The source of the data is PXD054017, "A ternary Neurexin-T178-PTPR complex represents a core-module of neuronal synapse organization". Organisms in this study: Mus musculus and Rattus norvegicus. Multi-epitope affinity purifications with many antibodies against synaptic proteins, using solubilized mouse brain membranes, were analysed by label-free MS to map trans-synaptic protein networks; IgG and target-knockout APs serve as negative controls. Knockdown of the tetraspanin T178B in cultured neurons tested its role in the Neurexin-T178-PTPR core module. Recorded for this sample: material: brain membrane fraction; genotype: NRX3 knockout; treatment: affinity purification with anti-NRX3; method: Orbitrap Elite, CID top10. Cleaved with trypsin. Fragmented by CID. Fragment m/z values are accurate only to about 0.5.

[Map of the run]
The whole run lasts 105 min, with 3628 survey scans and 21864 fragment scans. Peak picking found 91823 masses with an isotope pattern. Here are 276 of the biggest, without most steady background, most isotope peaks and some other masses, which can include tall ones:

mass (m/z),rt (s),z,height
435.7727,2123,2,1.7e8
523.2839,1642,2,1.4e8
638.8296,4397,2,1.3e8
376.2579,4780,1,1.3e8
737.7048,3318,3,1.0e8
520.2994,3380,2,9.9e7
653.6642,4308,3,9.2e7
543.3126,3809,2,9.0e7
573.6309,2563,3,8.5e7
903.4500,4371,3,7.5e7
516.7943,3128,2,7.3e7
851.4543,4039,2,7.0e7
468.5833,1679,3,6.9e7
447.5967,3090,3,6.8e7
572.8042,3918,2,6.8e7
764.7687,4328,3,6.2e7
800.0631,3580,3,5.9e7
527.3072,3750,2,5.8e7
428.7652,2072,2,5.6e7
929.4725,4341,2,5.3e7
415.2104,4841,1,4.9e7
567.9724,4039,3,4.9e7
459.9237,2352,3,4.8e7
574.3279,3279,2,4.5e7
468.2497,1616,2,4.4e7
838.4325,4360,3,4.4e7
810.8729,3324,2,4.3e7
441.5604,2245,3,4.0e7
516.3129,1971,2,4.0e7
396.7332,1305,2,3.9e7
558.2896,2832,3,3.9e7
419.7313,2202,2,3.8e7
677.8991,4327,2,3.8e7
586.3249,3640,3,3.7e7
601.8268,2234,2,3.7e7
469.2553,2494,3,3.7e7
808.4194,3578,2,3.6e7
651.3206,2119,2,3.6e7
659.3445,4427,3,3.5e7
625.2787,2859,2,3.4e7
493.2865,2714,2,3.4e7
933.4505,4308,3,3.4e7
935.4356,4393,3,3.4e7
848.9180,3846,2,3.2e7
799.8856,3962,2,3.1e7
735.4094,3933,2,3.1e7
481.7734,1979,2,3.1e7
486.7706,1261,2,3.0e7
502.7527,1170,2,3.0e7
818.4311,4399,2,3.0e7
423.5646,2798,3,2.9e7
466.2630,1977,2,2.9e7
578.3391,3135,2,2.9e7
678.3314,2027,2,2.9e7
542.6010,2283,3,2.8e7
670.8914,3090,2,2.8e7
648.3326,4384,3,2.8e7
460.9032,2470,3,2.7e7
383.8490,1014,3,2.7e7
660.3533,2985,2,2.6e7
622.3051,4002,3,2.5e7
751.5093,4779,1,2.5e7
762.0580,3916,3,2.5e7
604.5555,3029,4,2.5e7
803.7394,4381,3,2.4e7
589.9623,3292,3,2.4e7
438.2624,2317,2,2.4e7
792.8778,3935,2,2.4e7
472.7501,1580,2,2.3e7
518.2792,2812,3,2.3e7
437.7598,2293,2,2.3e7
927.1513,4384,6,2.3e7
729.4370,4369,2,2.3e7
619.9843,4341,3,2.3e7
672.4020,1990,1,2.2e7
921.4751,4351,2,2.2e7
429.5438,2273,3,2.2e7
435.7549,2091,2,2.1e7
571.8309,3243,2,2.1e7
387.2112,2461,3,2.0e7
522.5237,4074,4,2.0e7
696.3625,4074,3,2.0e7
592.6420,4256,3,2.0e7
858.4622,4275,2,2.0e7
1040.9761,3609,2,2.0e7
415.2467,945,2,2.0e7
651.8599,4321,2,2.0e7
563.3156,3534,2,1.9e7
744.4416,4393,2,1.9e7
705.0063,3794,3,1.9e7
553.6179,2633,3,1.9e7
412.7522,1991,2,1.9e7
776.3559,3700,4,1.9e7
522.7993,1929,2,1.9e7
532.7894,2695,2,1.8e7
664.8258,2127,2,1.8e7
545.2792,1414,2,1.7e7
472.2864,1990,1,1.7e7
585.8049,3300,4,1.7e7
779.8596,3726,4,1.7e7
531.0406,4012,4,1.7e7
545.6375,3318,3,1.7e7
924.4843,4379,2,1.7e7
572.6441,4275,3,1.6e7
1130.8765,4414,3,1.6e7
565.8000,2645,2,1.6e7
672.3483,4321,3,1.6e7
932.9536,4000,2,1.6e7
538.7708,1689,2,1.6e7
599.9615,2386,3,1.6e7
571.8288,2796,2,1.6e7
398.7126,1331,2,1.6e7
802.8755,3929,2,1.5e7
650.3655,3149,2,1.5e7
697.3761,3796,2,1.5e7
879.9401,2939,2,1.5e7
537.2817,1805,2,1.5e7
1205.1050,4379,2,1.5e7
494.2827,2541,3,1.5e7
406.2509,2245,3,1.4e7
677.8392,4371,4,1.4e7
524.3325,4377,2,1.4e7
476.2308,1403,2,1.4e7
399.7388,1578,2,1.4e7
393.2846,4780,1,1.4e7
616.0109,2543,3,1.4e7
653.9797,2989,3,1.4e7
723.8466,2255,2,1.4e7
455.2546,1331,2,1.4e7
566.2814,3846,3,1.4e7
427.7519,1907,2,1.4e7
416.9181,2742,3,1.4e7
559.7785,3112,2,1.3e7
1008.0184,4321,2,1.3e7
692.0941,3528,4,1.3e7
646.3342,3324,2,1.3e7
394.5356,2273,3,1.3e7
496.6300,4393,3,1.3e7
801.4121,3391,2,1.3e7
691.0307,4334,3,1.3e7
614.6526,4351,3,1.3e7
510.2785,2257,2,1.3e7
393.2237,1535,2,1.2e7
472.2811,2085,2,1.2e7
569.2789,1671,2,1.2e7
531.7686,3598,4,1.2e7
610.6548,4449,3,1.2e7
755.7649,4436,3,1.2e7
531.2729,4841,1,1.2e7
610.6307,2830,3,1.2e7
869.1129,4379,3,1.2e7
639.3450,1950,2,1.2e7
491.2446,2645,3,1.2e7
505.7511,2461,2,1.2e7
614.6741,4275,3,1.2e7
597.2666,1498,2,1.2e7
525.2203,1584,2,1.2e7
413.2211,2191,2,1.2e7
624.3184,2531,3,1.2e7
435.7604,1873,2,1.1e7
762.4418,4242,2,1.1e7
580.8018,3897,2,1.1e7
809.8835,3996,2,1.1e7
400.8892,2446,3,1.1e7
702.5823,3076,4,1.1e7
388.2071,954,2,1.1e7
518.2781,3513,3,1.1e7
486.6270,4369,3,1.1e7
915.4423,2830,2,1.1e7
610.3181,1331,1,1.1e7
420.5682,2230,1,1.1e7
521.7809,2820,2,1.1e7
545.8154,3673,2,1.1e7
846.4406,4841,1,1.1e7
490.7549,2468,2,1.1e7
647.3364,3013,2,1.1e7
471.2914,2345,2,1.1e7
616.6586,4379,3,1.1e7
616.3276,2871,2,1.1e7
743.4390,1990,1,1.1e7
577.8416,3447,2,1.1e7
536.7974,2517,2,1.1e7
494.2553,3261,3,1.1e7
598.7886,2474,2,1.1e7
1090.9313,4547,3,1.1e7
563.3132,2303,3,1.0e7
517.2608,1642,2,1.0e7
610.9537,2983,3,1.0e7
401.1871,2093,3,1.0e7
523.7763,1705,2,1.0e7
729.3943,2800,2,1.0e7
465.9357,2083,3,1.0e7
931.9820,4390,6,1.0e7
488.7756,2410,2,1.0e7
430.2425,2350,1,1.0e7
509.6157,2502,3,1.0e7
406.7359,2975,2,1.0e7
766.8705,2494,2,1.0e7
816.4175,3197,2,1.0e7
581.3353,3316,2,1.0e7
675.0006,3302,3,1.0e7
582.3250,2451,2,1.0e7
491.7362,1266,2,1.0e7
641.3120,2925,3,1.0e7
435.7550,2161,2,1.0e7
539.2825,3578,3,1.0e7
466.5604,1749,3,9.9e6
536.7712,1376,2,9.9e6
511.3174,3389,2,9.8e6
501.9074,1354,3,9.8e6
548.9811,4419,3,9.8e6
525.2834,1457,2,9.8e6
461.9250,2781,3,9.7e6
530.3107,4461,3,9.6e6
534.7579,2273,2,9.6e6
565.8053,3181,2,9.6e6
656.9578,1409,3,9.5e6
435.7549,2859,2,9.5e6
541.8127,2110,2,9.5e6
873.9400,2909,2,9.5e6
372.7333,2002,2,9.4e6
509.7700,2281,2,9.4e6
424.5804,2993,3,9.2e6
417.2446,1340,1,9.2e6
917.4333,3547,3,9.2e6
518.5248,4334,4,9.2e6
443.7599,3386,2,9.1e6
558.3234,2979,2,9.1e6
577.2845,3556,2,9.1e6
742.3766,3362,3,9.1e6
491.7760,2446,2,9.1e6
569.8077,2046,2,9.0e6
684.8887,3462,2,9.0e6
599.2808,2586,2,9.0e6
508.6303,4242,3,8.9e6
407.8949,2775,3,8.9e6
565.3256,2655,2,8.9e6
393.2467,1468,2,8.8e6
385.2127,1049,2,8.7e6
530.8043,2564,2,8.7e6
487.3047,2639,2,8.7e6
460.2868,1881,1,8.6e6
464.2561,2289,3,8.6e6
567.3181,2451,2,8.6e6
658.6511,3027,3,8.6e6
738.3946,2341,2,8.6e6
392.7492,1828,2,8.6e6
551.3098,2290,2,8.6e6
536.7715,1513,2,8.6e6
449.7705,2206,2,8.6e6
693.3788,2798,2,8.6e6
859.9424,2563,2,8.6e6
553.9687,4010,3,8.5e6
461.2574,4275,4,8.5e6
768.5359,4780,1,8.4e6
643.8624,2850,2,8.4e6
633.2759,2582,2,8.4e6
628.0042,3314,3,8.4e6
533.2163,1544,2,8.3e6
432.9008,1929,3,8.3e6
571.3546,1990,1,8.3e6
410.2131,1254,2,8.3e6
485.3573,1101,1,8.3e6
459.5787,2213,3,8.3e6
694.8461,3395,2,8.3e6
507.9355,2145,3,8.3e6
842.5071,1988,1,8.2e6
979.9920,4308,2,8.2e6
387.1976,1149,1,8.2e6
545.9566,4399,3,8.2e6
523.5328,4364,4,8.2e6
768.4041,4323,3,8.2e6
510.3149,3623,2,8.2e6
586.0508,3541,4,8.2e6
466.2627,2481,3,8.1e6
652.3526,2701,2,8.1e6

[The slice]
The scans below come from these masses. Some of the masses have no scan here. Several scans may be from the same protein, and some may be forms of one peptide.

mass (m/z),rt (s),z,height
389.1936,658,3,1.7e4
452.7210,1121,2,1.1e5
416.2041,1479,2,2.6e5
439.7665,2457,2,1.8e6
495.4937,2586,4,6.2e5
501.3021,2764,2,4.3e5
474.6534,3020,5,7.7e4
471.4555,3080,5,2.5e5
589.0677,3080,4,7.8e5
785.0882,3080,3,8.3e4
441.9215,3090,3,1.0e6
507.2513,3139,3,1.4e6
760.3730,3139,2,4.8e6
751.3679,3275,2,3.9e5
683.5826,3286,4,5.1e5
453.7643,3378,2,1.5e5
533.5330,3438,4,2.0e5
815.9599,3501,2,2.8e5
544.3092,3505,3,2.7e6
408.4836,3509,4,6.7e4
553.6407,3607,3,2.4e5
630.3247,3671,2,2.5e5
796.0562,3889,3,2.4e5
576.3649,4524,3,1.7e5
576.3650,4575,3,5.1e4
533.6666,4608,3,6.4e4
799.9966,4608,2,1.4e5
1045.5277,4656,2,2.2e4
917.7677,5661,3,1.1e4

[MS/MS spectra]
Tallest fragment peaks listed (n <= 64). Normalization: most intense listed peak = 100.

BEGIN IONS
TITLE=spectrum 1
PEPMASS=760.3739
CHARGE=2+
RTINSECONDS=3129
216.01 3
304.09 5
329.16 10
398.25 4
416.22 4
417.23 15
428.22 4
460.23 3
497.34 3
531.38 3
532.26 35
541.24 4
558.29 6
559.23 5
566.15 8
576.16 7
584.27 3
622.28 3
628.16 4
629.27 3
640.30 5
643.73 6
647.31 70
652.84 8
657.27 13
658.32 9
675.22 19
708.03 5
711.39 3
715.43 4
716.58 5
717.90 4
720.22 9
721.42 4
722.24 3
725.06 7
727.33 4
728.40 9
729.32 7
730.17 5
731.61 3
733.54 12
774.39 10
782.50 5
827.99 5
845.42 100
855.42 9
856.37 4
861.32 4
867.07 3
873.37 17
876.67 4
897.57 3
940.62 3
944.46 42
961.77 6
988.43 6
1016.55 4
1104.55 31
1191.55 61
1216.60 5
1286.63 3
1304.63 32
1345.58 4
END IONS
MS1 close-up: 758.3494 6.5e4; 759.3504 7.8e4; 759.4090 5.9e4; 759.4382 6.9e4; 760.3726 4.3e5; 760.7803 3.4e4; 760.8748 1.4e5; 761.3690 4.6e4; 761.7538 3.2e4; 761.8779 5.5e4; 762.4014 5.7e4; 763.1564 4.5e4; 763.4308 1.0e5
Best match: SQLSC[Carbamidomethyl]VVVDDIER
ID confidence: near certain, 99%
Source protein: Vesicle-fusing ATPase (Nsf, P46460, Mus musculus)
Assigned peaks:
  845.42 y7
  647.31 y5
  1191.55 y10
  944.46 y8
  532.26 y4
  1304.63 y11
  1104.55 y9
  675.22 b6
  873.37 b8
  417.23 y3
  657.27 b6-H2O
  329.16 b3
  774.39 b7
  728.40 y6-H2O
  855.42 b8-H2O
  652.84 y11++
  576.16 b5
  988.43 b9
  558.29 b5-H2O
  304.09 y2
  1216.60 b11
  416.22 b4
  1345.58 b12
  398.25 b4-H2O
  216.01 b2
  1286.63 y11-H2O

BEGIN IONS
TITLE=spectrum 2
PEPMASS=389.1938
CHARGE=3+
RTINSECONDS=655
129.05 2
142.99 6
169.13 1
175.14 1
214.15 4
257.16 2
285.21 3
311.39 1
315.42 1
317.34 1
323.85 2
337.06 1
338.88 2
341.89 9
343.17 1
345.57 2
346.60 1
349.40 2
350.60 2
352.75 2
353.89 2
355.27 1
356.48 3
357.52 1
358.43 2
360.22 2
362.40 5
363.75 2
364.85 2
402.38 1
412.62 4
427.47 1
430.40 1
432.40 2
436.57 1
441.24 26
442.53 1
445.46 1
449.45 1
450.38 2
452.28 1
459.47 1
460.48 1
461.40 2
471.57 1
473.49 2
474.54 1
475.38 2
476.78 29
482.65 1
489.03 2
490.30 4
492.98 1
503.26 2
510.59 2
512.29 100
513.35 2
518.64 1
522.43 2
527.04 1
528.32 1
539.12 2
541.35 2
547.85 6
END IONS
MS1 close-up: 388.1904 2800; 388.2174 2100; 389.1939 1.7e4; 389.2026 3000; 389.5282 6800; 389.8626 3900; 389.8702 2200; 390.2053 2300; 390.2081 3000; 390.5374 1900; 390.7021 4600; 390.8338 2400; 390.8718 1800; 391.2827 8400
Best match: AAAAGPGAASEHR
ID confidence: near certain, 99%
Source protein: ArfGAP with GTPase domain, ankyrin repeat and PH domain 1 (Agap1, A0A8I6AWZ3, Rattus norvegicus)
Assigned peaks:
  512.29 y11++
  476.78 y10++
  441.24 y3
  341.89 y11+++
  547.85 y12++
  214.15 b3
  285.21 b4

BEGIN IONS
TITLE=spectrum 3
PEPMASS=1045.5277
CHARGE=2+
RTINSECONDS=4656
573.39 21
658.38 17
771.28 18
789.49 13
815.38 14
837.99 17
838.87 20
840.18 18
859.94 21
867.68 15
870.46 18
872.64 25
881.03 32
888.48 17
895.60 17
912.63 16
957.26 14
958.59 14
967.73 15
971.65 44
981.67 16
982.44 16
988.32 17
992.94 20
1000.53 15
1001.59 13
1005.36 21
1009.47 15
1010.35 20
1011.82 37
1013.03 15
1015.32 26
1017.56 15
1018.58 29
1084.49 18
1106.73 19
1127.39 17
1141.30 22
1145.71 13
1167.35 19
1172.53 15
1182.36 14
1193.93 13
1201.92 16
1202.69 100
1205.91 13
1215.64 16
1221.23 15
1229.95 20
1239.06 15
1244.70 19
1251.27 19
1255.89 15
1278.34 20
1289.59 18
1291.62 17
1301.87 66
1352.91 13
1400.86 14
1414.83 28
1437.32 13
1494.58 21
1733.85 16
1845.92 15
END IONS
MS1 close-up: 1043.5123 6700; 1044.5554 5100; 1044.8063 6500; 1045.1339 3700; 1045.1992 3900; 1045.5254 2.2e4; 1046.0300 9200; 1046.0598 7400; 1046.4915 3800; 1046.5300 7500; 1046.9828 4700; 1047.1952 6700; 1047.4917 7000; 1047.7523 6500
Best match: EC[Carbamidomethyl]GAEELVC[Carbamidomethyl]AVEAVISLLK
ID confidence: very likely, 90%
Source protein: Protein unc-79 homolog (Unc79, Q0KK59, Mus musculus)
Assigned peaks:
  1202.69 y11
  1301.87 y12
  971.65 y9
  1414.83 y13
  872.64 y8 or y16++
  573.39 y5
  870.46 b8-H2O
  771.28 b7-H2O
  888.48 b8

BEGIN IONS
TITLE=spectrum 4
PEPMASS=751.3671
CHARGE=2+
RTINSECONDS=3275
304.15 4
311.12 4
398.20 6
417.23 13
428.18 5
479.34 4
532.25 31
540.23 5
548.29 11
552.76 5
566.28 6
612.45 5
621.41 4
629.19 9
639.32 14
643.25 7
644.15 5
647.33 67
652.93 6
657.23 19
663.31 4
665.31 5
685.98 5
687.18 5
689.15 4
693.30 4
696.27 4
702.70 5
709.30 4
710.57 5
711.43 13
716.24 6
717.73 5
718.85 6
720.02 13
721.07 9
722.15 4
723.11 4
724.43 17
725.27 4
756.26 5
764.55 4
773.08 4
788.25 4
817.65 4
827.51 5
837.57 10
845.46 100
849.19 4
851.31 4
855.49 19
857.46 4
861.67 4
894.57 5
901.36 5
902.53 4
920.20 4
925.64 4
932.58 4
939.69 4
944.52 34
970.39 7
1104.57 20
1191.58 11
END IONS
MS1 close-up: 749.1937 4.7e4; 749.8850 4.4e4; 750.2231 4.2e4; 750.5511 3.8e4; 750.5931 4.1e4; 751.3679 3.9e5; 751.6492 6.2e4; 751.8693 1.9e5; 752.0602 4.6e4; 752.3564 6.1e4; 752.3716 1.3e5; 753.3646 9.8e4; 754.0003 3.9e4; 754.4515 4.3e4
Compared with scan 1, the neutral mass is about 18.01 Da lighter. Recurring here: scan 1's y3, y4, y5, y7, y8, y9, y10 and y11++. Shifted by that mass: that scan's b3 to 311.12, b4 to 398.20, b6 to 657.23, b8 to 855.49, b9 to 970.39.
Best match: S[Dehydrated]QLSC[Carbamidomethyl]VVVDDIER
ID confidence: very likely, 85%
Source protein: Vesicle-fusing ATPase (Nsf, P46460, Mus musculus)
Assigned peaks:
  845.46 y7
  647.33 y5
  944.52 y8
  532.25 y4
  1104.57 y9
  657.23 b6
  855.49 b8
  639.32 b6-H2O
  417.23 y3
  1191.58 y10
  837.57 b8-H2O
  970.39 b9
  398.20 b4
  652.93 y11++
  540.23 b5-H2O
  552.76 y9++
  304.15 y2
  311.12 b3

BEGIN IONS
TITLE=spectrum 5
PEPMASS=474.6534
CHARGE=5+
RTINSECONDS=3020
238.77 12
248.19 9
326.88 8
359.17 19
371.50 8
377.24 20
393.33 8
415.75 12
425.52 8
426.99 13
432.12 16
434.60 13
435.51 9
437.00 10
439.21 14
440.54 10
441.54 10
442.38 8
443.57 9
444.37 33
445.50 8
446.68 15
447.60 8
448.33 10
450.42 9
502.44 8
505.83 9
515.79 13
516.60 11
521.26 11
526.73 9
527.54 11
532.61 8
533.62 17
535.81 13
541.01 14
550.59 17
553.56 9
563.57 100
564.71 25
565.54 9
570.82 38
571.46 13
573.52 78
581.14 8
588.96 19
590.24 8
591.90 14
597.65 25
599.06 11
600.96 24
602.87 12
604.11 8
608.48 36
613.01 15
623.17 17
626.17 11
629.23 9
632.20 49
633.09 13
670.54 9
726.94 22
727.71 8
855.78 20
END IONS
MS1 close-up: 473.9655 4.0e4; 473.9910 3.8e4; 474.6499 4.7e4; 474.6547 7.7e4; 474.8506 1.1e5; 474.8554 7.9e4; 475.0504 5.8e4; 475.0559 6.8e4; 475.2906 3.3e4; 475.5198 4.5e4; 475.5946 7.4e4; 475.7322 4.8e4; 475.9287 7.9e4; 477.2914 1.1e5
Best match: M[Oxidation]RGHQLLSADVDIKELAVETK
ID confidence: very likely, 95%
Source protein: Vesicle-fusing ATPase (Nsf, P46460, Mus musculus)
Assigned peaks:
  563.57 b10++
  573.52 y10++
  632.20 b17+++
  570.82 b15+++
  608.48 b16+++
  726.94 b13++
  377.24 y3
  855.78 b15++
  623.17 y11++
  613.01 b11++
  505.83 b9++
  248.19 y2
  670.54 b12++ or y18+++

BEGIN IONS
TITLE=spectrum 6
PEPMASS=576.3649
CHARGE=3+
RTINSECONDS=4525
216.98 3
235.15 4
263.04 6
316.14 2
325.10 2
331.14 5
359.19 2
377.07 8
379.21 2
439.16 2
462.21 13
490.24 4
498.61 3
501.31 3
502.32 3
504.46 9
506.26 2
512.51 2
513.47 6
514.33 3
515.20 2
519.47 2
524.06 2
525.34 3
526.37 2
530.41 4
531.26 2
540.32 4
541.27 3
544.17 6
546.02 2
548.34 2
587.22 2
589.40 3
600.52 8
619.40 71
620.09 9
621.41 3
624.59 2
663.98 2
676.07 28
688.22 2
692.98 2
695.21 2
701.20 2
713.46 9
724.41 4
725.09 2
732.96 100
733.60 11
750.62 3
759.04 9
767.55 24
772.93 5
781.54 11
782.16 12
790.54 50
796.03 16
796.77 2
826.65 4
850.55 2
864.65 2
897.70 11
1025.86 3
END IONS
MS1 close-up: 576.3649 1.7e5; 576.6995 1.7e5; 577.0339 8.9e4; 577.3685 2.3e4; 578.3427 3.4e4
Best match: FS[Formyl]NLVLQALLVLLKK
ID confidence: likely, 75%
Could also be: [Formyl]-FSNLVLQALLVLLKK, long shot, 15%
Source protein: Vesicle-fusing ATPase (Nsf, P46460, Mus musculus)
Assigned peaks (first sequence):
  732.96 y13++
  619.40 y11++
  790.54 y14++
  676.07 y12++
  462.21 a4
  782.16 b14-H2O++ or y14-NH3++
  781.54 y14-H2O++
  897.70 y8
  713.46 y6
  600.52 y5
  377.07 b3
  513.47 y9++
  263.04 b2
  235.15 a2
  490.24 b4
  826.65 y7
  501.31 y4
  589.40 b5
  1025.86 y9

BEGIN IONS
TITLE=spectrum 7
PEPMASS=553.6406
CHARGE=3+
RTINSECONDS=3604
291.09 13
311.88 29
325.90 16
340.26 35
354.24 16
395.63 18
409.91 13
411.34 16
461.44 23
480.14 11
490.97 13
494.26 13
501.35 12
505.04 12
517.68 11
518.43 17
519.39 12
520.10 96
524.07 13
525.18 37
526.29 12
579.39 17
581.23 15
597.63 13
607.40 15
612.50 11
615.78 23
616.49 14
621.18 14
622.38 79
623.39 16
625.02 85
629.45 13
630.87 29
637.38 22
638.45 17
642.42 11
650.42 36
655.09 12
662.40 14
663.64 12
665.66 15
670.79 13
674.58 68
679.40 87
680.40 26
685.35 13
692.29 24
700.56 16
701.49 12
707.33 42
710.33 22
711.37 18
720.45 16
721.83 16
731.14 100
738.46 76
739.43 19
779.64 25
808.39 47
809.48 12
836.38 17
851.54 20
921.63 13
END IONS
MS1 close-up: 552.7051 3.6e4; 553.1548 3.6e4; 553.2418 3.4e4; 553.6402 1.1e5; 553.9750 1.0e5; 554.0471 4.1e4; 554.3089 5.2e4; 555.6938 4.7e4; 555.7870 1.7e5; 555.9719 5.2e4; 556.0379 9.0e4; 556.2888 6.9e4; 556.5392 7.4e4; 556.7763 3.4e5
Best match: TPLVS[Formyl]VLLEGPPHSGK
ID confidence: likely, 65%
Source protein: Vesicle-fusing ATPase (Nsf, P46460, Mus musculus), if the peptide is right
Assigned peaks:
  731.14 y14++
  520.10 y15+++
  679.40 y7
  625.02 y12++
  622.38 y6
  738.46 b7
  674.58 y13++
  808.39 y8
  525.18 y5
  340.26 y7++
  311.88 y6++
  680.40 y7 M+1
  779.64 y15++
  461.44 y9++
  851.54 b8
  739.43 b7 M+1
  623.39 y6 M+1
  720.45 b7-H2O
  411.34 b4
  607.40 b6-H2O or b12-H2O++
  490.97 b9++
  291.09 y3
  809.48 y8 M+1

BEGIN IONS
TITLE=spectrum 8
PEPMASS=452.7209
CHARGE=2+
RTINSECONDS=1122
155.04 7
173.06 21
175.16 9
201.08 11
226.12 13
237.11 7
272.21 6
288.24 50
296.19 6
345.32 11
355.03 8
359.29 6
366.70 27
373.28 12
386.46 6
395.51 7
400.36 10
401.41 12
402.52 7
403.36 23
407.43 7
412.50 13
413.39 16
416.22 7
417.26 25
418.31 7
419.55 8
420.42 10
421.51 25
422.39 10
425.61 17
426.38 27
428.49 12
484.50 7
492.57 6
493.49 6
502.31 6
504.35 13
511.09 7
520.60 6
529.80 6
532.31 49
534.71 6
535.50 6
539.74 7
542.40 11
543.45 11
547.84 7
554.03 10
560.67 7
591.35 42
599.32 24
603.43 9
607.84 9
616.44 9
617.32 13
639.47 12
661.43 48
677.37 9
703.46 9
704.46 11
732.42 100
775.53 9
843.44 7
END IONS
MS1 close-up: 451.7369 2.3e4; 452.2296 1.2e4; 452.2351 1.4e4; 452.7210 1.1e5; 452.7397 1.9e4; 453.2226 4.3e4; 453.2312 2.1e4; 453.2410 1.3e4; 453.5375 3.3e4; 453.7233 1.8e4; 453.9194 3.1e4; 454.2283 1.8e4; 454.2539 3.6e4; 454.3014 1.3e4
Best match: ATAEEDLR
ID confidence: near certain, 99%
Source protein: ArfGAP with GTPase domain, ankyrin repeat and PH domain 1 (Agap1, A0A8I6AWZ3, Rattus norvegicus)
Assigned peaks:
  732.42 y6
  288.24 y2
  532.31 y4
  661.43 y5
  366.70 y6++
  417.26 y7++
  599.32 b6-H2O
  403.36 y3
  173.06 b2
  226.12 b3-H2O
  617.32 b6
  373.28 b4
  175.16 y1
  502.31 b5

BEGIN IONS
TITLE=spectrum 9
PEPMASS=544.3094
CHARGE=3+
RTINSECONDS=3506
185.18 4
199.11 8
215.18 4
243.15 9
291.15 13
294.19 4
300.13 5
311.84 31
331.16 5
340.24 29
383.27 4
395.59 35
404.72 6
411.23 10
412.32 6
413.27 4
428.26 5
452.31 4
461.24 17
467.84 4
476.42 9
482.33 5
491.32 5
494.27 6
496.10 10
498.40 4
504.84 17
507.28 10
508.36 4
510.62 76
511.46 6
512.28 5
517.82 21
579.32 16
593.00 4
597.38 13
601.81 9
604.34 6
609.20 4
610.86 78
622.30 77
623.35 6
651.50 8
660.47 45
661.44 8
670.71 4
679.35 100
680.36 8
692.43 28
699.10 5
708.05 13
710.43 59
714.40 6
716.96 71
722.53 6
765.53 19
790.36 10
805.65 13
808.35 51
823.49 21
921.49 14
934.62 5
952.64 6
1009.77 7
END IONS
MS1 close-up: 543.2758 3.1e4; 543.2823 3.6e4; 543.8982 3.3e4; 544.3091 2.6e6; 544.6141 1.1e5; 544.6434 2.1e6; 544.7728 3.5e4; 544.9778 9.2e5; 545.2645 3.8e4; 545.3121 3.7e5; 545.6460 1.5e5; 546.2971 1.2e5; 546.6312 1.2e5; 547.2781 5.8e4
Best match: TPLVSVLLEGPPHSGK
ID confidence: near certain, 99%
Source protein: Vesicle-fusing ATPase (Nsf, P46460, Mus musculus)
Assigned peaks:
  679.35 y7
  610.86 y12++
  622.30 y6
  510.62 y15+++
  716.96 y14++
  710.43 b7
  808.35 y8
  660.47 y13++
  311.84 y6++
  340.24 y7++
  692.43 b7-H2O
  823.49 b8
  517.82 y10++
  765.53 y15++
  461.24 y9++
  579.32 b6-H2O
  921.49 y9
  597.38 b6
  708.05 y14-H2O++
  291.15 y3
  790.36 y8-H2O
  507.28 y5-H2O
  411.23 b4
  651.50 y13-H2O++
  680.36 y7 M+1
  199.11 b2
  404.72 y8++
  714.40 b14++
  604.34 y6-H2O
  623.35 y6 M+1
  952.64 b9
  428.26 y4
  934.62 b9-H2O
  383.27 a4
  508.36 y5-H2O M+1
  498.40 b5
  467.84 b9-H2O++
  294.19 b3-H2O

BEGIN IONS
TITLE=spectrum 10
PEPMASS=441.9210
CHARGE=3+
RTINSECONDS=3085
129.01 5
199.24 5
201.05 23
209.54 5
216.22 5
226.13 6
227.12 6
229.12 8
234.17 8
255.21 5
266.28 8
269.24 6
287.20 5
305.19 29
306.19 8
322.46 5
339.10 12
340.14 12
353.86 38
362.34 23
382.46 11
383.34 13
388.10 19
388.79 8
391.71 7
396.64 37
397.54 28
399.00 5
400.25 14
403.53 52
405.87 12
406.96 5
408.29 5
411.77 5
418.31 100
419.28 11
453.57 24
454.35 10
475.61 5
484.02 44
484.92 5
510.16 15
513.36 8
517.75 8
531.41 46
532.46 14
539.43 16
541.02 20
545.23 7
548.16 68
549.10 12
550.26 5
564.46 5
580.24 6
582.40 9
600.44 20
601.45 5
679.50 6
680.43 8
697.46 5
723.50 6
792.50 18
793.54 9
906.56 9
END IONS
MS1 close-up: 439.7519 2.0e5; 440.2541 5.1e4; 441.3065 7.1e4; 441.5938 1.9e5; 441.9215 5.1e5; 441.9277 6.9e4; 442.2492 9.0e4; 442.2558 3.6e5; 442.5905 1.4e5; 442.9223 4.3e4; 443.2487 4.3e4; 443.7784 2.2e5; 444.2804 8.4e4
Best match: RYLVFINRDK
ID confidence: likely, 80%
Source protein: Cilia- and flagella-associated protein 251 (Wdr66_predicted, A6J158, Rattus norvegicus), if the peptide is right
Assigned peaks:
  418.31 y3
  396.64 y6++ or b6++
  792.50 y6 or b6
  400.25 y3-H2O
  419.28 y3 M+1
  906.56 b7
  679.50 b5

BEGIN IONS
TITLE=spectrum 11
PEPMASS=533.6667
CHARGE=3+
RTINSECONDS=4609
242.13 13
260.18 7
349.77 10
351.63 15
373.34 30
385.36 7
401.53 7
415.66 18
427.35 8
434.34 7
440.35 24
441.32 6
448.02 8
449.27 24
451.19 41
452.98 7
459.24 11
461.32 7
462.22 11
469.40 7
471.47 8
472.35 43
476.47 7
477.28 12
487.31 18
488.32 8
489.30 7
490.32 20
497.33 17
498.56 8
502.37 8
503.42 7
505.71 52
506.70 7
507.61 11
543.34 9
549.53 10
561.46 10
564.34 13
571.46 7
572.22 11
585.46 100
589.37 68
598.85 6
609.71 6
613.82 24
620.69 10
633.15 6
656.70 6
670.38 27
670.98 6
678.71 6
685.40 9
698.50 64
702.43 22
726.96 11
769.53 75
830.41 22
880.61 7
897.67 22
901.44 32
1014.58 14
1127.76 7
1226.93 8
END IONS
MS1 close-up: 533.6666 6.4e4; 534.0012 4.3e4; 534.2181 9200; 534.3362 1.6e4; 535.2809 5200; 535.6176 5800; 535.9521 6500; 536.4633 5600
Best match: FS[Formyl]NLVLQALLVLLK
ID confidence: toss-up, 40%
Could also be: [Formyl]-FSNLVLQALLVLLK, long shot, 35%
Source protein: Vesicle-fusing ATPase (Nsf, P46460, Mus musculus), if the peptide is right
Assigned peaks (first sequence):
  585.46 y5
  769.53 y7
  589.37 b5
  698.50 y6
  505.71 y9++
  472.35 y4
  451.19 b8++
  901.44 b8
  373.34 y3
  670.38 b12++
  613.82 b11++
  449.27 y8++
  830.41 b7
  702.43 b6
  897.67 y8
  490.32 b4
  415.66 b7++
  1014.58 b9
  564.34 b10++
  242.13 y2-H2O
  726.96 b13++ or y13++
  572.22 b5-NH3
  462.22 a4
  349.77 y6++
  685.40 b6-NH3
  1127.76 b10
  260.18 y2
  880.61 y8-NH3
  385.36 y7++

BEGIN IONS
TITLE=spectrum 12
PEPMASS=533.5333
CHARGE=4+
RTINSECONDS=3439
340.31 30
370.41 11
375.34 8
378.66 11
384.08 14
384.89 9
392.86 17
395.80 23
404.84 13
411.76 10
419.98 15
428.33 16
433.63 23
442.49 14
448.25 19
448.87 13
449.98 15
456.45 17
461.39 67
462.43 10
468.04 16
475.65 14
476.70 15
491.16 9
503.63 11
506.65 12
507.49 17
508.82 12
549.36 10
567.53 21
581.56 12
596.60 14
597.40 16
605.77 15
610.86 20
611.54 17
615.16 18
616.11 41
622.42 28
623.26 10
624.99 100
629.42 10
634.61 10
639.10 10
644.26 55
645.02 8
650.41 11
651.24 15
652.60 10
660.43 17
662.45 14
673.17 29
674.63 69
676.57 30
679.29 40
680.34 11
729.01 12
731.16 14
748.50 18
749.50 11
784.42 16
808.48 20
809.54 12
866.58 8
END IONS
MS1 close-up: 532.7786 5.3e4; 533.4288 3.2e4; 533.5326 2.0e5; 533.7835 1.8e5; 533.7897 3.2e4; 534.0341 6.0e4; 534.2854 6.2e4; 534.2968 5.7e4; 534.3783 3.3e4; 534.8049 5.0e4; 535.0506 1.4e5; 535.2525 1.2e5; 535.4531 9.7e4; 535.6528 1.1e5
Compared with scan 9, this peptide measures about 500.20 Da heavier. The peaks in common include scan 9's y4, y6, y7, y7++, y8 and y9++.
Best match: NSDRTPLVS[Formyl]VLLEGPPHSGK
ID confidence: likely, 80%
Source protein: Vesicle-fusing ATPase (Nsf, P46460, Mus musculus), if the peptide is right
Assigned peaks:
  624.99 y12++
  674.63 y13++
  461.39 y9++
  644.26 y18+++
  679.29 y7
  340.31 y7++
  622.42 y6
  567.53 y11++
  808.48 y8
  428.33 y4
  784.42 b7
  442.49 b8++
  731.16 y14++
  809.54 y8 M+1
  680.34 y7 M+1
  623.26 y6 M+1
  549.36 b10++

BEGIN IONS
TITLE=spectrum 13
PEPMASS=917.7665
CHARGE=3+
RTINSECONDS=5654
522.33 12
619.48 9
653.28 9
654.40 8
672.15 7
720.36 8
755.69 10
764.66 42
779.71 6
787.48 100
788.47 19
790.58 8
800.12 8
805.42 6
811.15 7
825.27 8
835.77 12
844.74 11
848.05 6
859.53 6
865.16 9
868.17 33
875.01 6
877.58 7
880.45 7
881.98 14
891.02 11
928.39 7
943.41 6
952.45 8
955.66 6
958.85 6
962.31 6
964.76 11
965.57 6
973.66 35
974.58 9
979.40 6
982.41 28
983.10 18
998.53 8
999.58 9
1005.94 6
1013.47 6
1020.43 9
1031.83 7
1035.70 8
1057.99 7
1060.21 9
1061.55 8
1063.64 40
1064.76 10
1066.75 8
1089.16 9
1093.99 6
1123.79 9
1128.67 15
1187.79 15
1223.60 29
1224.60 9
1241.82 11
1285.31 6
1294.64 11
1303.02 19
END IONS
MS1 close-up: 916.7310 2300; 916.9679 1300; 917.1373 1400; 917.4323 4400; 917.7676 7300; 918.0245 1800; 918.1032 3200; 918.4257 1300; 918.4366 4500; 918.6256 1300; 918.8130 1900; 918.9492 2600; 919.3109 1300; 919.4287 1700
Best match: unidentified

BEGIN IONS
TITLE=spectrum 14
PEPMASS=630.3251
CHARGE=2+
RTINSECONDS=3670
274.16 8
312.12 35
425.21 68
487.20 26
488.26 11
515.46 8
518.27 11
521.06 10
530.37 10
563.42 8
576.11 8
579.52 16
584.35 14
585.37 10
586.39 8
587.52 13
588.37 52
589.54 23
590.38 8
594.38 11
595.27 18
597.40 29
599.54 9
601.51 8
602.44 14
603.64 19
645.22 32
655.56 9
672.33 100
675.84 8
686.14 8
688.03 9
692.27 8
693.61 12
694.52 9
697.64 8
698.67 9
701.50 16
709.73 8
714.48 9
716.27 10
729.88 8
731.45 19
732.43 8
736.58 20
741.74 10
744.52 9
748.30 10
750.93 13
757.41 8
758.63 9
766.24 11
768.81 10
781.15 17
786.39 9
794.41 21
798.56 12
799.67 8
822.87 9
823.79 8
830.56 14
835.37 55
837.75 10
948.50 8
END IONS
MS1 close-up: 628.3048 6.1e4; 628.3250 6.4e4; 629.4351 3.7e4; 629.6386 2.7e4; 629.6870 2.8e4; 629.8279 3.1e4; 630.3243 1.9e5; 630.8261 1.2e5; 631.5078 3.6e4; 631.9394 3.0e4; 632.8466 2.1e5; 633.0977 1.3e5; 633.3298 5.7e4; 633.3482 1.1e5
Best match: [Formyl]-GILLYGPPGC[Carbamidomethyl]GK
ID confidence: very likely, 90%
Source protein: Vesicle-fusing ATPase (Nsf, P46460, Mus musculus)
Assigned peaks:
  672.33 y7
  425.21 b4
  835.37 y8
  588.37 b5
  312.12 b3
  645.22 b6
  589.54 b5 M+1
  518.27 y5
  948.50 y9

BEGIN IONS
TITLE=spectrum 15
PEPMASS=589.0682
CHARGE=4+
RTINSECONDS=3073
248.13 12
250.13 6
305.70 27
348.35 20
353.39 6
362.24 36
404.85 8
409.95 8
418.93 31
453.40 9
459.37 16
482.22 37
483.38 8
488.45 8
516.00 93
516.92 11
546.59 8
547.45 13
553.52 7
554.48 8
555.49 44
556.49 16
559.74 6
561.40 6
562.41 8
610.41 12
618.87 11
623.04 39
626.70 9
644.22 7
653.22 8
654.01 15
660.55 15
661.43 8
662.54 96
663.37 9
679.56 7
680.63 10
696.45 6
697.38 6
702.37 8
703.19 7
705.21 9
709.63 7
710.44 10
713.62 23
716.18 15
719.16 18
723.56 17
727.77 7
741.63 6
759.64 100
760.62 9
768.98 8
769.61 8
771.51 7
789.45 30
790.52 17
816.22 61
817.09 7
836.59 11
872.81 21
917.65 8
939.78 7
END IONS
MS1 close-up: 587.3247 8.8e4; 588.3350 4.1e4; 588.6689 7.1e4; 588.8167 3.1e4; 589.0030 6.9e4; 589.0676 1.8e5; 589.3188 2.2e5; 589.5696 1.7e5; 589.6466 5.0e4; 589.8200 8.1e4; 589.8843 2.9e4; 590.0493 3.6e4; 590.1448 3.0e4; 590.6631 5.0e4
Relative to scan 5, the neutral mass is about 15.99 Da lighter. Recurring here: scan 5's y2 and y11++. Shifted by that mass, divided by the ion's charge: that scan's b10++ to 555.49, b13++ to 719.16.
Best match: MRGHQLLSADVDIKELAVETK
ID confidence: near certain, 99%
Source protein: Vesicle-fusing ATPase (Nsf, P46460, Mus musculus)
Assigned peaks:
  759.64 y14++
  662.54 b12++
  516.00 y9++
  816.22 y15++
  555.49 b10++
  623.04 y11++
  482.22 b4
  362.24 b6++
  418.93 b7++
  789.45 y7
  305.70 b5++
  872.81 y16++
  719.16 b13++
  790.52 y7 M+1
  723.56 b6
  459.37 y4-NH3 or y8++
  716.18 y13++
  660.55 y6
  547.45 y5
  610.41 b5
  248.13 y2
  836.59 b7
  680.63 y12++
  661.43 y6 M+1
  917.65 y8
  483.38 b4 M+1
  771.51 y7-H2O
  939.78 b17++

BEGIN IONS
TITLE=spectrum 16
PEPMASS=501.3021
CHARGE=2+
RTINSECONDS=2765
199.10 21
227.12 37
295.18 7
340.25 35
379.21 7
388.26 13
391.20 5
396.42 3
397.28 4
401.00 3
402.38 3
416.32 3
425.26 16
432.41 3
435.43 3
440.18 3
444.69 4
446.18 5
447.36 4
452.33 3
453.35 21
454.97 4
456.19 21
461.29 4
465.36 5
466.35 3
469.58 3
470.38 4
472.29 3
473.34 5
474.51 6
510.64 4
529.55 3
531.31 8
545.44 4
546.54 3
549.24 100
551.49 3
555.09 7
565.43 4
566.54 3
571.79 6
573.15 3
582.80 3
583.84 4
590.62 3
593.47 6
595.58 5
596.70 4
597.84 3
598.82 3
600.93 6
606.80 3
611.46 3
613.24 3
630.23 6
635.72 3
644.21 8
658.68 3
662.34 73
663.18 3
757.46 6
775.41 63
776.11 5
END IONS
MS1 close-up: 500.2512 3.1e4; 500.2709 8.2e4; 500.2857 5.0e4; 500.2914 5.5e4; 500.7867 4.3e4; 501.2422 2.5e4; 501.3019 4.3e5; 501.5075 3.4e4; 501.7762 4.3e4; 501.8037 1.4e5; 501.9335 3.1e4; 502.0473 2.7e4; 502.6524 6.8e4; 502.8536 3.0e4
Best match: LLIIGTTS[Formyl]R
ID confidence: toss-up, 55%
Could also be: LLIIGTT[Formyl]SR, long shot, 35%
Source protein: Vesicle-fusing ATPase (Nsf, P46460, Mus musculus)
Assigned peaks (first sequence):
  549.24 y5
  662.34 y6
  775.41 y7
  227.12 b2
  340.25 b3
  199.10 a2
  453.35 b4
  425.26 a4
  388.26 y7++
  531.31 y5-H2O
  757.46 y7-H2O
  593.47 b6-H2O
  391.20 y3
  663.18 y6 M+1
  611.46 b6

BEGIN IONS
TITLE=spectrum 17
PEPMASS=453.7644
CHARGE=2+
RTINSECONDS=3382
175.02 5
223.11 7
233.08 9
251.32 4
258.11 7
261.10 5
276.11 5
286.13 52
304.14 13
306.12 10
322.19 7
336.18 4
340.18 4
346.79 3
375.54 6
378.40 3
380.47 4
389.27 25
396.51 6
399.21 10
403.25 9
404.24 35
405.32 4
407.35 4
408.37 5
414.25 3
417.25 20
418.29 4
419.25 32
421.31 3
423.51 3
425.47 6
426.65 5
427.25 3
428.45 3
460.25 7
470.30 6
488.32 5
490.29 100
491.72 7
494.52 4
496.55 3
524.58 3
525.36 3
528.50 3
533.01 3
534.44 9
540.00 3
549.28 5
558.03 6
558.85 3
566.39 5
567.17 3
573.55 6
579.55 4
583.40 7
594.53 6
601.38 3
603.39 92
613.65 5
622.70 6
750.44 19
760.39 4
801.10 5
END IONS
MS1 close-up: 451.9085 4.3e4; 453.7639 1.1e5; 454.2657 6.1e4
Best match: K[Formyl]FLALMR
ID confidence: likely, 80%
Could also be: [Formyl]-KFLALMR, long shot, 10%
Source protein: Vesicle-fusing ATPase (Nsf, P46460, Mus musculus)
Assigned peaks (first sequence):
  490.29 y4
  603.39 y5
  286.13 b2-H2O
  419.25 y3
  389.27 a3
  417.25 b3
  750.44 y6
  304.14 b2
  399.21 b3-H2O
  306.12 y2
  583.40 b5-H2O
  470.30 b4-H2O
  488.32 b4
  276.11 a2
  418.29 b3 M+1
  601.38 b5

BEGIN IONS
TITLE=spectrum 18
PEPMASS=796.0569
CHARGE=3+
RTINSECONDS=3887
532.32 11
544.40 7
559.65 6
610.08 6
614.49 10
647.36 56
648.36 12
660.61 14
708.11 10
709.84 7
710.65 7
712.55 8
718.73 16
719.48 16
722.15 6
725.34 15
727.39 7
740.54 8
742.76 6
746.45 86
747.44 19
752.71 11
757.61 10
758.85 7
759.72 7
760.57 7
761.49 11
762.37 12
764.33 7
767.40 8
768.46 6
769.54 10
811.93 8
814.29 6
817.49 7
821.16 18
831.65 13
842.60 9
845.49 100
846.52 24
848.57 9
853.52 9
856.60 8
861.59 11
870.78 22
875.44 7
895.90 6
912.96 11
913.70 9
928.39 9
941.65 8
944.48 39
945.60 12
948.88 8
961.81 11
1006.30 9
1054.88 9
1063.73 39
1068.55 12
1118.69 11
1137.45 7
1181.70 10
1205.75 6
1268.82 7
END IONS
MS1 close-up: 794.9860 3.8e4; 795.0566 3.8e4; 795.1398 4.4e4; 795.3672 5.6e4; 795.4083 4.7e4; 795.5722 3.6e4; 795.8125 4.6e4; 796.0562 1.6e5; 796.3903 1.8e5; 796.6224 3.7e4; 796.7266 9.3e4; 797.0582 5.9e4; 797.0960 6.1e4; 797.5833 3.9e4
Relative to scan 1, this peptide measures about 866.42 Da heavier. Recurring here: scan 1's y4, y5, y7 and y8.
Best match: IFDDAYKSQLSC[Propionamide]VVVDDIER
ID confidence: very likely, 90%
Source protein: Vesicle-fusing ATPase (Nsf, P46460, Mus musculus)
Assigned peaks:
  845.49 y7
  746.45 y6
  647.36 y5
  1063.73 y18++
  944.48 y8
  846.52 y7 M+1
  870.78 b15++
  747.44 y6 M+1
  821.16 b14++
  725.34 b6
  831.65 y14++
  1068.55 b9
  762.37 b13-H2O++
  648.36 y5 M+1
  945.60 y8 M+1
  912.96 y15++
  861.59 b15-H2O++
  1118.69 y9
  532.32 y4
  1181.70 b10
  1006.30 y17++
  853.52 b7
  767.40 y13++
  811.93 b14-H2O++
  1205.75 y10

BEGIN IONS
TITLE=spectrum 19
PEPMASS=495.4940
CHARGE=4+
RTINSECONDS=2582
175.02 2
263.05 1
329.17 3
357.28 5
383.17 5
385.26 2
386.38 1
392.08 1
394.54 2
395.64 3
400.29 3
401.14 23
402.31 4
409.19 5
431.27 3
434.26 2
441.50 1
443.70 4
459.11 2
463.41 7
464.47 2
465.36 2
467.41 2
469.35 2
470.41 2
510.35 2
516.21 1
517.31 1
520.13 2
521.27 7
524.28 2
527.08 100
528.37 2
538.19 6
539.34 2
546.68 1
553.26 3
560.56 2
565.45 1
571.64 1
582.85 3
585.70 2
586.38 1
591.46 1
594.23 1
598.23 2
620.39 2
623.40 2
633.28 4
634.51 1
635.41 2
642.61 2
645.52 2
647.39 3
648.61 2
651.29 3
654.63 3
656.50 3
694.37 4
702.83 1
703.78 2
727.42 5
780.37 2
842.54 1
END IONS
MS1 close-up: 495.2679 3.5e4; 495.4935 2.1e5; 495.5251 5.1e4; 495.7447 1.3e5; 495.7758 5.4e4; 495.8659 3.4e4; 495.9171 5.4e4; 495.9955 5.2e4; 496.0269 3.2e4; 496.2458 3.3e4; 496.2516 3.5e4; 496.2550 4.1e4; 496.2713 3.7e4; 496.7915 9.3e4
Best match: GEAGAVGAPGSAGASGPGGLPGER
ID confidence: toss-up, 50%
Source protein: Collagen alpha-2(I) chain (Col1a2, Q01149, Mus musculus), if the peptide is right
Assigned peaks:
  527.08 b14++
  463.41 b12++
  553.26 y5-H2O
  524.28 b7-H2O
  635.41 y15++

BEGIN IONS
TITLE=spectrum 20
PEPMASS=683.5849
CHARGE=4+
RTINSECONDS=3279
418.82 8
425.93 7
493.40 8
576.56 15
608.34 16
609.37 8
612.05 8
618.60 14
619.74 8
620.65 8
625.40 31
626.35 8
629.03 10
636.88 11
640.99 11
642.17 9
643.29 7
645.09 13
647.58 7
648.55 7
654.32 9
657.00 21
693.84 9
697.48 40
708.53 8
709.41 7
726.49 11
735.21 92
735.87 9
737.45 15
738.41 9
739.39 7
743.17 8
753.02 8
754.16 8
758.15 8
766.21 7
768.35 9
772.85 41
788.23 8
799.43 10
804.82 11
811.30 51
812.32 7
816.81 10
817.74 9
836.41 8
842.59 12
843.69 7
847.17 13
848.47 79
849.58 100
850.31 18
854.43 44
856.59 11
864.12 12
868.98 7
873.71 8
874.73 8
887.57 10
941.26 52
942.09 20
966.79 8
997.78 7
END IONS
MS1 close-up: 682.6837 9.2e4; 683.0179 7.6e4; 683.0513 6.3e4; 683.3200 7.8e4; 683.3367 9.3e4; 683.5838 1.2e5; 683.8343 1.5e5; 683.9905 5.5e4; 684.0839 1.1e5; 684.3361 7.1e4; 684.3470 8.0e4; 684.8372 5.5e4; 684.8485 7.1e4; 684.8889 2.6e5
Best match: AVEEKIEWLESHQDADIEDFKAK as its M+1 isotope
ID confidence: toss-up, 60%
Could also be: AVEEKIEWLESHQ[Deamidated]DADIEDFKAK, long shot, 25%
Source protein: Endoplasmic reticulum chaperone BiP (Hspa5, P20029, Mus musculus)
Assigned peaks (first sequence):
  941.26 b16++
  811.30 y20+++
  854.43 y21+++
  850.31 y7
  608.34 y5
  737.45 y6
  726.49 b12++
  799.43 b7
  816.81 y14++
  738.41 y6 M+1
  609.37 y5 M+1
  493.40 y4
  966.79 y16++
  873.71 y15++
  997.78 b17++
  425.93 y7++

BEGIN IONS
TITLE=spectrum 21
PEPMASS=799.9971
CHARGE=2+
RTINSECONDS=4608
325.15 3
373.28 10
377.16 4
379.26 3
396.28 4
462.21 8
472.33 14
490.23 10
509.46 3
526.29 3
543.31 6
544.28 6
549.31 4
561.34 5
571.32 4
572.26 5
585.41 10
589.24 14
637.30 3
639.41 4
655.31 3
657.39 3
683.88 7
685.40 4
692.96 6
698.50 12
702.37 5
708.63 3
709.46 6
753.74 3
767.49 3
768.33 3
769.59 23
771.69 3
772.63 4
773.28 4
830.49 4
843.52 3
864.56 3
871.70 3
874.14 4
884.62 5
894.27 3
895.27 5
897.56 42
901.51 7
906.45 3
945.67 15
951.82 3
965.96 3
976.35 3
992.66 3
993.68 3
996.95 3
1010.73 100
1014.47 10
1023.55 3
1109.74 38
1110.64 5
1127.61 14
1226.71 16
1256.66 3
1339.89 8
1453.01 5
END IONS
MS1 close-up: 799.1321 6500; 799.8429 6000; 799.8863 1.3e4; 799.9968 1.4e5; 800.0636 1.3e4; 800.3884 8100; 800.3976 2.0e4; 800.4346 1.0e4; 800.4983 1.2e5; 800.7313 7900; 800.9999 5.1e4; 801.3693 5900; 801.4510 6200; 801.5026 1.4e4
Best match: FS[Formyl]NLVLQALLVLLK
ID confidence: toss-up, 50%
Could also be: [Formyl]-FSNLVLQALLVLLK, toss-up, 40%
Source protein: Vesicle-fusing ATPase (Nsf, P46460, Mus musculus)
Assigned peaks (first sequence):
  1010.73 y9
  897.56 y8
  1109.74 y10
  769.59 y7
  1226.71 b11
  589.24 b5
  1127.61 b10
  472.33 y4
  698.50 y6
  490.23 b4
  373.28 y3
  585.41 y5
  1014.47 b9
  462.21 a4
  1339.89 b12
  901.51 b8
  702.37 b6
  561.34 a5
  1453.01 b13
  572.26 b5-NH3
  830.49 b7
  685.40 b6-NH3
  377.16 b3
  571.32 b5-H2O
  993.68 y9-NH3
  992.66 y9-H2O

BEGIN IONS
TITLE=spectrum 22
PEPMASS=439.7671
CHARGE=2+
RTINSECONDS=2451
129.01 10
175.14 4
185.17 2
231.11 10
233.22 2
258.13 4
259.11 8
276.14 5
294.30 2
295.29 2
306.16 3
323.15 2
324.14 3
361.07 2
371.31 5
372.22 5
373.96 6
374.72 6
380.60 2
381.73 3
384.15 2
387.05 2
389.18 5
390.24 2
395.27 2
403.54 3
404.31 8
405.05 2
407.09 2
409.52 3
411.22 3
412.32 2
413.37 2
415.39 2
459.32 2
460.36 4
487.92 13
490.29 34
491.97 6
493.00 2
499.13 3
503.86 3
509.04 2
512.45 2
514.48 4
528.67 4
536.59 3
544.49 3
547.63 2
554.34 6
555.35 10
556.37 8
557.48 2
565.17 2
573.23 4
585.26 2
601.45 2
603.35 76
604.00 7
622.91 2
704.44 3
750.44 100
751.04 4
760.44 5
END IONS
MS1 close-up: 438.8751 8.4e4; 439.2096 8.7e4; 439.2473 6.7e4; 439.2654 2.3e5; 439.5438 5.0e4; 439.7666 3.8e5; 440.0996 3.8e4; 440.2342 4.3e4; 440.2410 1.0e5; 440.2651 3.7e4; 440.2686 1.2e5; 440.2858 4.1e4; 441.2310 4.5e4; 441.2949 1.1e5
Best match: KFLALMR
ID confidence: near certain, 99%
Source protein: Vesicle-fusing ATPase (Nsf, P46460, Mus musculus)
Assigned peaks:
  750.44 y6
  603.35 y5
  490.29 y4
  555.35 b5-H2O
  231.11 b4++
  259.11 b2-NH3
  389.18 b3
  371.31 b3-H2O
  276.14 b2
  258.13 b2-H2O
  175.14 y1
  460.36 b4
  306.16 y2
  704.44 b6
  390.24 b3 M+1

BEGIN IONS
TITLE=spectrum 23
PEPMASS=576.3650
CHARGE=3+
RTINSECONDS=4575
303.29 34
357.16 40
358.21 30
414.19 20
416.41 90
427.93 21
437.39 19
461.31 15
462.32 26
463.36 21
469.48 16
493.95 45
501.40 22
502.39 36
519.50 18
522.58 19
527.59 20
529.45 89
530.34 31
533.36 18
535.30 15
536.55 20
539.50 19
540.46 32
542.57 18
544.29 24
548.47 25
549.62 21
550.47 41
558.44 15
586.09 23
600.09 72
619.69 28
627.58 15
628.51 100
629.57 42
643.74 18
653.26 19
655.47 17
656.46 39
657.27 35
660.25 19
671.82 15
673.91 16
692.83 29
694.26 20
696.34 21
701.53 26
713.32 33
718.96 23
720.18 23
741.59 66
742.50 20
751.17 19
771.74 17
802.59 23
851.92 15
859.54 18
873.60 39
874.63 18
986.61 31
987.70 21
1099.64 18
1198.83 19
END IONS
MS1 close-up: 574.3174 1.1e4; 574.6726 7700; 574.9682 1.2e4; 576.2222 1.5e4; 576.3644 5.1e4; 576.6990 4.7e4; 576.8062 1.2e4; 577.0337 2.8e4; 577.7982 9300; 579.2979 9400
Best match: FSNLVLQALLVLLK[Formyl]K
ID confidence: very likely, 85%
Could also be: FSNLVLQALLVLLKK[Formyl], long shot, 5%
Source protein: Vesicle-fusing ATPase (Nsf, P46460, Mus musculus)
Assigned peaks (first sequence):
  628.51 y5
  416.41 y3
  529.45 y4
  600.09 b11++
  741.59 y6
  493.95 b9++
  629.57 y5 M+1
  550.47 b10++
  656.46 b12++ or b6-H2O
  873.60 b8
  303.29 y2
  713.32 b13++
  986.61 b9
  530.34 y4 M+1
  462.32 b4
  802.59 b7
  987.70 b9 M+1
  427.93 y7++
  527.59 y9++ or y14+++
  742.50 y6 M+1
  1198.83 b11
  437.39 b8++
  874.63 b8 M+1
  533.36 a5
  1099.64 b10

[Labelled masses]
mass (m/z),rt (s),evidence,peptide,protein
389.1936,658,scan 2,AAAAGPGAASEHR,Agap1
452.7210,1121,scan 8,ATAEEDLR,Agap1
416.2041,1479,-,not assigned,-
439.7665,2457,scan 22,KFLALMR,Nsf
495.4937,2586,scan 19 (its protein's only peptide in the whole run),GEAGAVGAPGSAGASGPGGLPGER (only a guess),"Col1a2, if the peptide is right (rests on one peptide)"
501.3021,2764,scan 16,LLIIGTTS[Formyl]R (site uncertain),Nsf
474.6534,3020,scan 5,M[Oxidation]RGHQLLSADVDIKELAVETK,Nsf
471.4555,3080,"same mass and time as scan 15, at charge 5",MRGHQLLSADVDIKELAVETK,Nsf
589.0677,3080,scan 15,MRGHQLLSADVDIKELAVETK,Nsf
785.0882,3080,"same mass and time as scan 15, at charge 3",MRGHQLLSADVDIKELAVETK,Nsf
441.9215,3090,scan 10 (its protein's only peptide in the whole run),RYLVFINRDK (uncertain),"Cilia- and flagella-associated protein 251 (A6J158), if the peptide is right (rests on one peptide)"
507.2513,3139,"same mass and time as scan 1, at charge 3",SQLSC[Carbamidomethyl]VVVDDIER,Nsf
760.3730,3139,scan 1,SQLSC[Carbamidomethyl]VVVDDIER,Nsf
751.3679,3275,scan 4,S[Dehydrated]QLSC[Carbamidomethyl]VVVDDIER,Nsf
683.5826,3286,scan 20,AVEEKIEWLESHQDADIEDFKAK as its M+1 isotope (uncertain),Hspa5
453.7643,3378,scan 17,K[Formyl]FLALMR (site uncertain),Nsf
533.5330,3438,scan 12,NSDRTPLVS[Formyl]VLLEGPPHSGK (uncertain),"Nsf, if the peptide is right"
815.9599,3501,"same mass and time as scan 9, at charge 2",TPLVSVLLEGPPHSGK,Nsf
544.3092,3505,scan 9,TPLVSVLLEGPPHSGK,Nsf
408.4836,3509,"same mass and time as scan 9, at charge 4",TPLVSVLLEGPPHSGK,Nsf
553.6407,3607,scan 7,TPLVS[Formyl]VLLEGPPHSGK (uncertain),"Nsf, if the peptide is right"
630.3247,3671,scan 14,[Formyl]-GILLYGPPGC[Carbamidomethyl]GK,Nsf
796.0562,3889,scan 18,IFDDAYKSQLSC[Propionamide]VVVDDIER,Nsf
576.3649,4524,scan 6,FS[Formyl]NLVLQALLVLLKK (site uncertain),Nsf
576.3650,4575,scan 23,FSNLVLQALLVLLK[Formyl]K (site uncertain),Nsf
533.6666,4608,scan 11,FS[Formyl]NLVLQALLVLLK (only a guess),"Nsf, if the peptide is right"
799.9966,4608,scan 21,FS[Formyl]NLVLQALLVLLK (site uncertain),Nsf
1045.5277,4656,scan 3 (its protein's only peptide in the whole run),EC[Carbamidomethyl]GAEELVC[Carbamidomethyl]AVEAVISLLK,Unc79 (rests on one peptide)
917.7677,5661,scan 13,not assigned,-

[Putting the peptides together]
- Scans 1, 4, 5, 6, 9, 14, 15, 16, 17, 18, 21, 22 and 23: 9 peptides of Vesicle-fusing ATPase (Nsf, P46460, Mus musculus). These scans cover residues 255-266, 414-434, 534-549, 588-607, 618-632, 640-648 and 728-734 of its 744 residues. Scans 7, 11 and 12 may belong here too.
- Scans 2 and 8: 2 peptides of ArfGAP with GTPase domain, ankyrin repeat and PH domain 1 (Agap1, A0A8I6AWZ3, Rattus norvegicus). These scans cover residues 479-491 and 1232-1239 of its 1350 residues.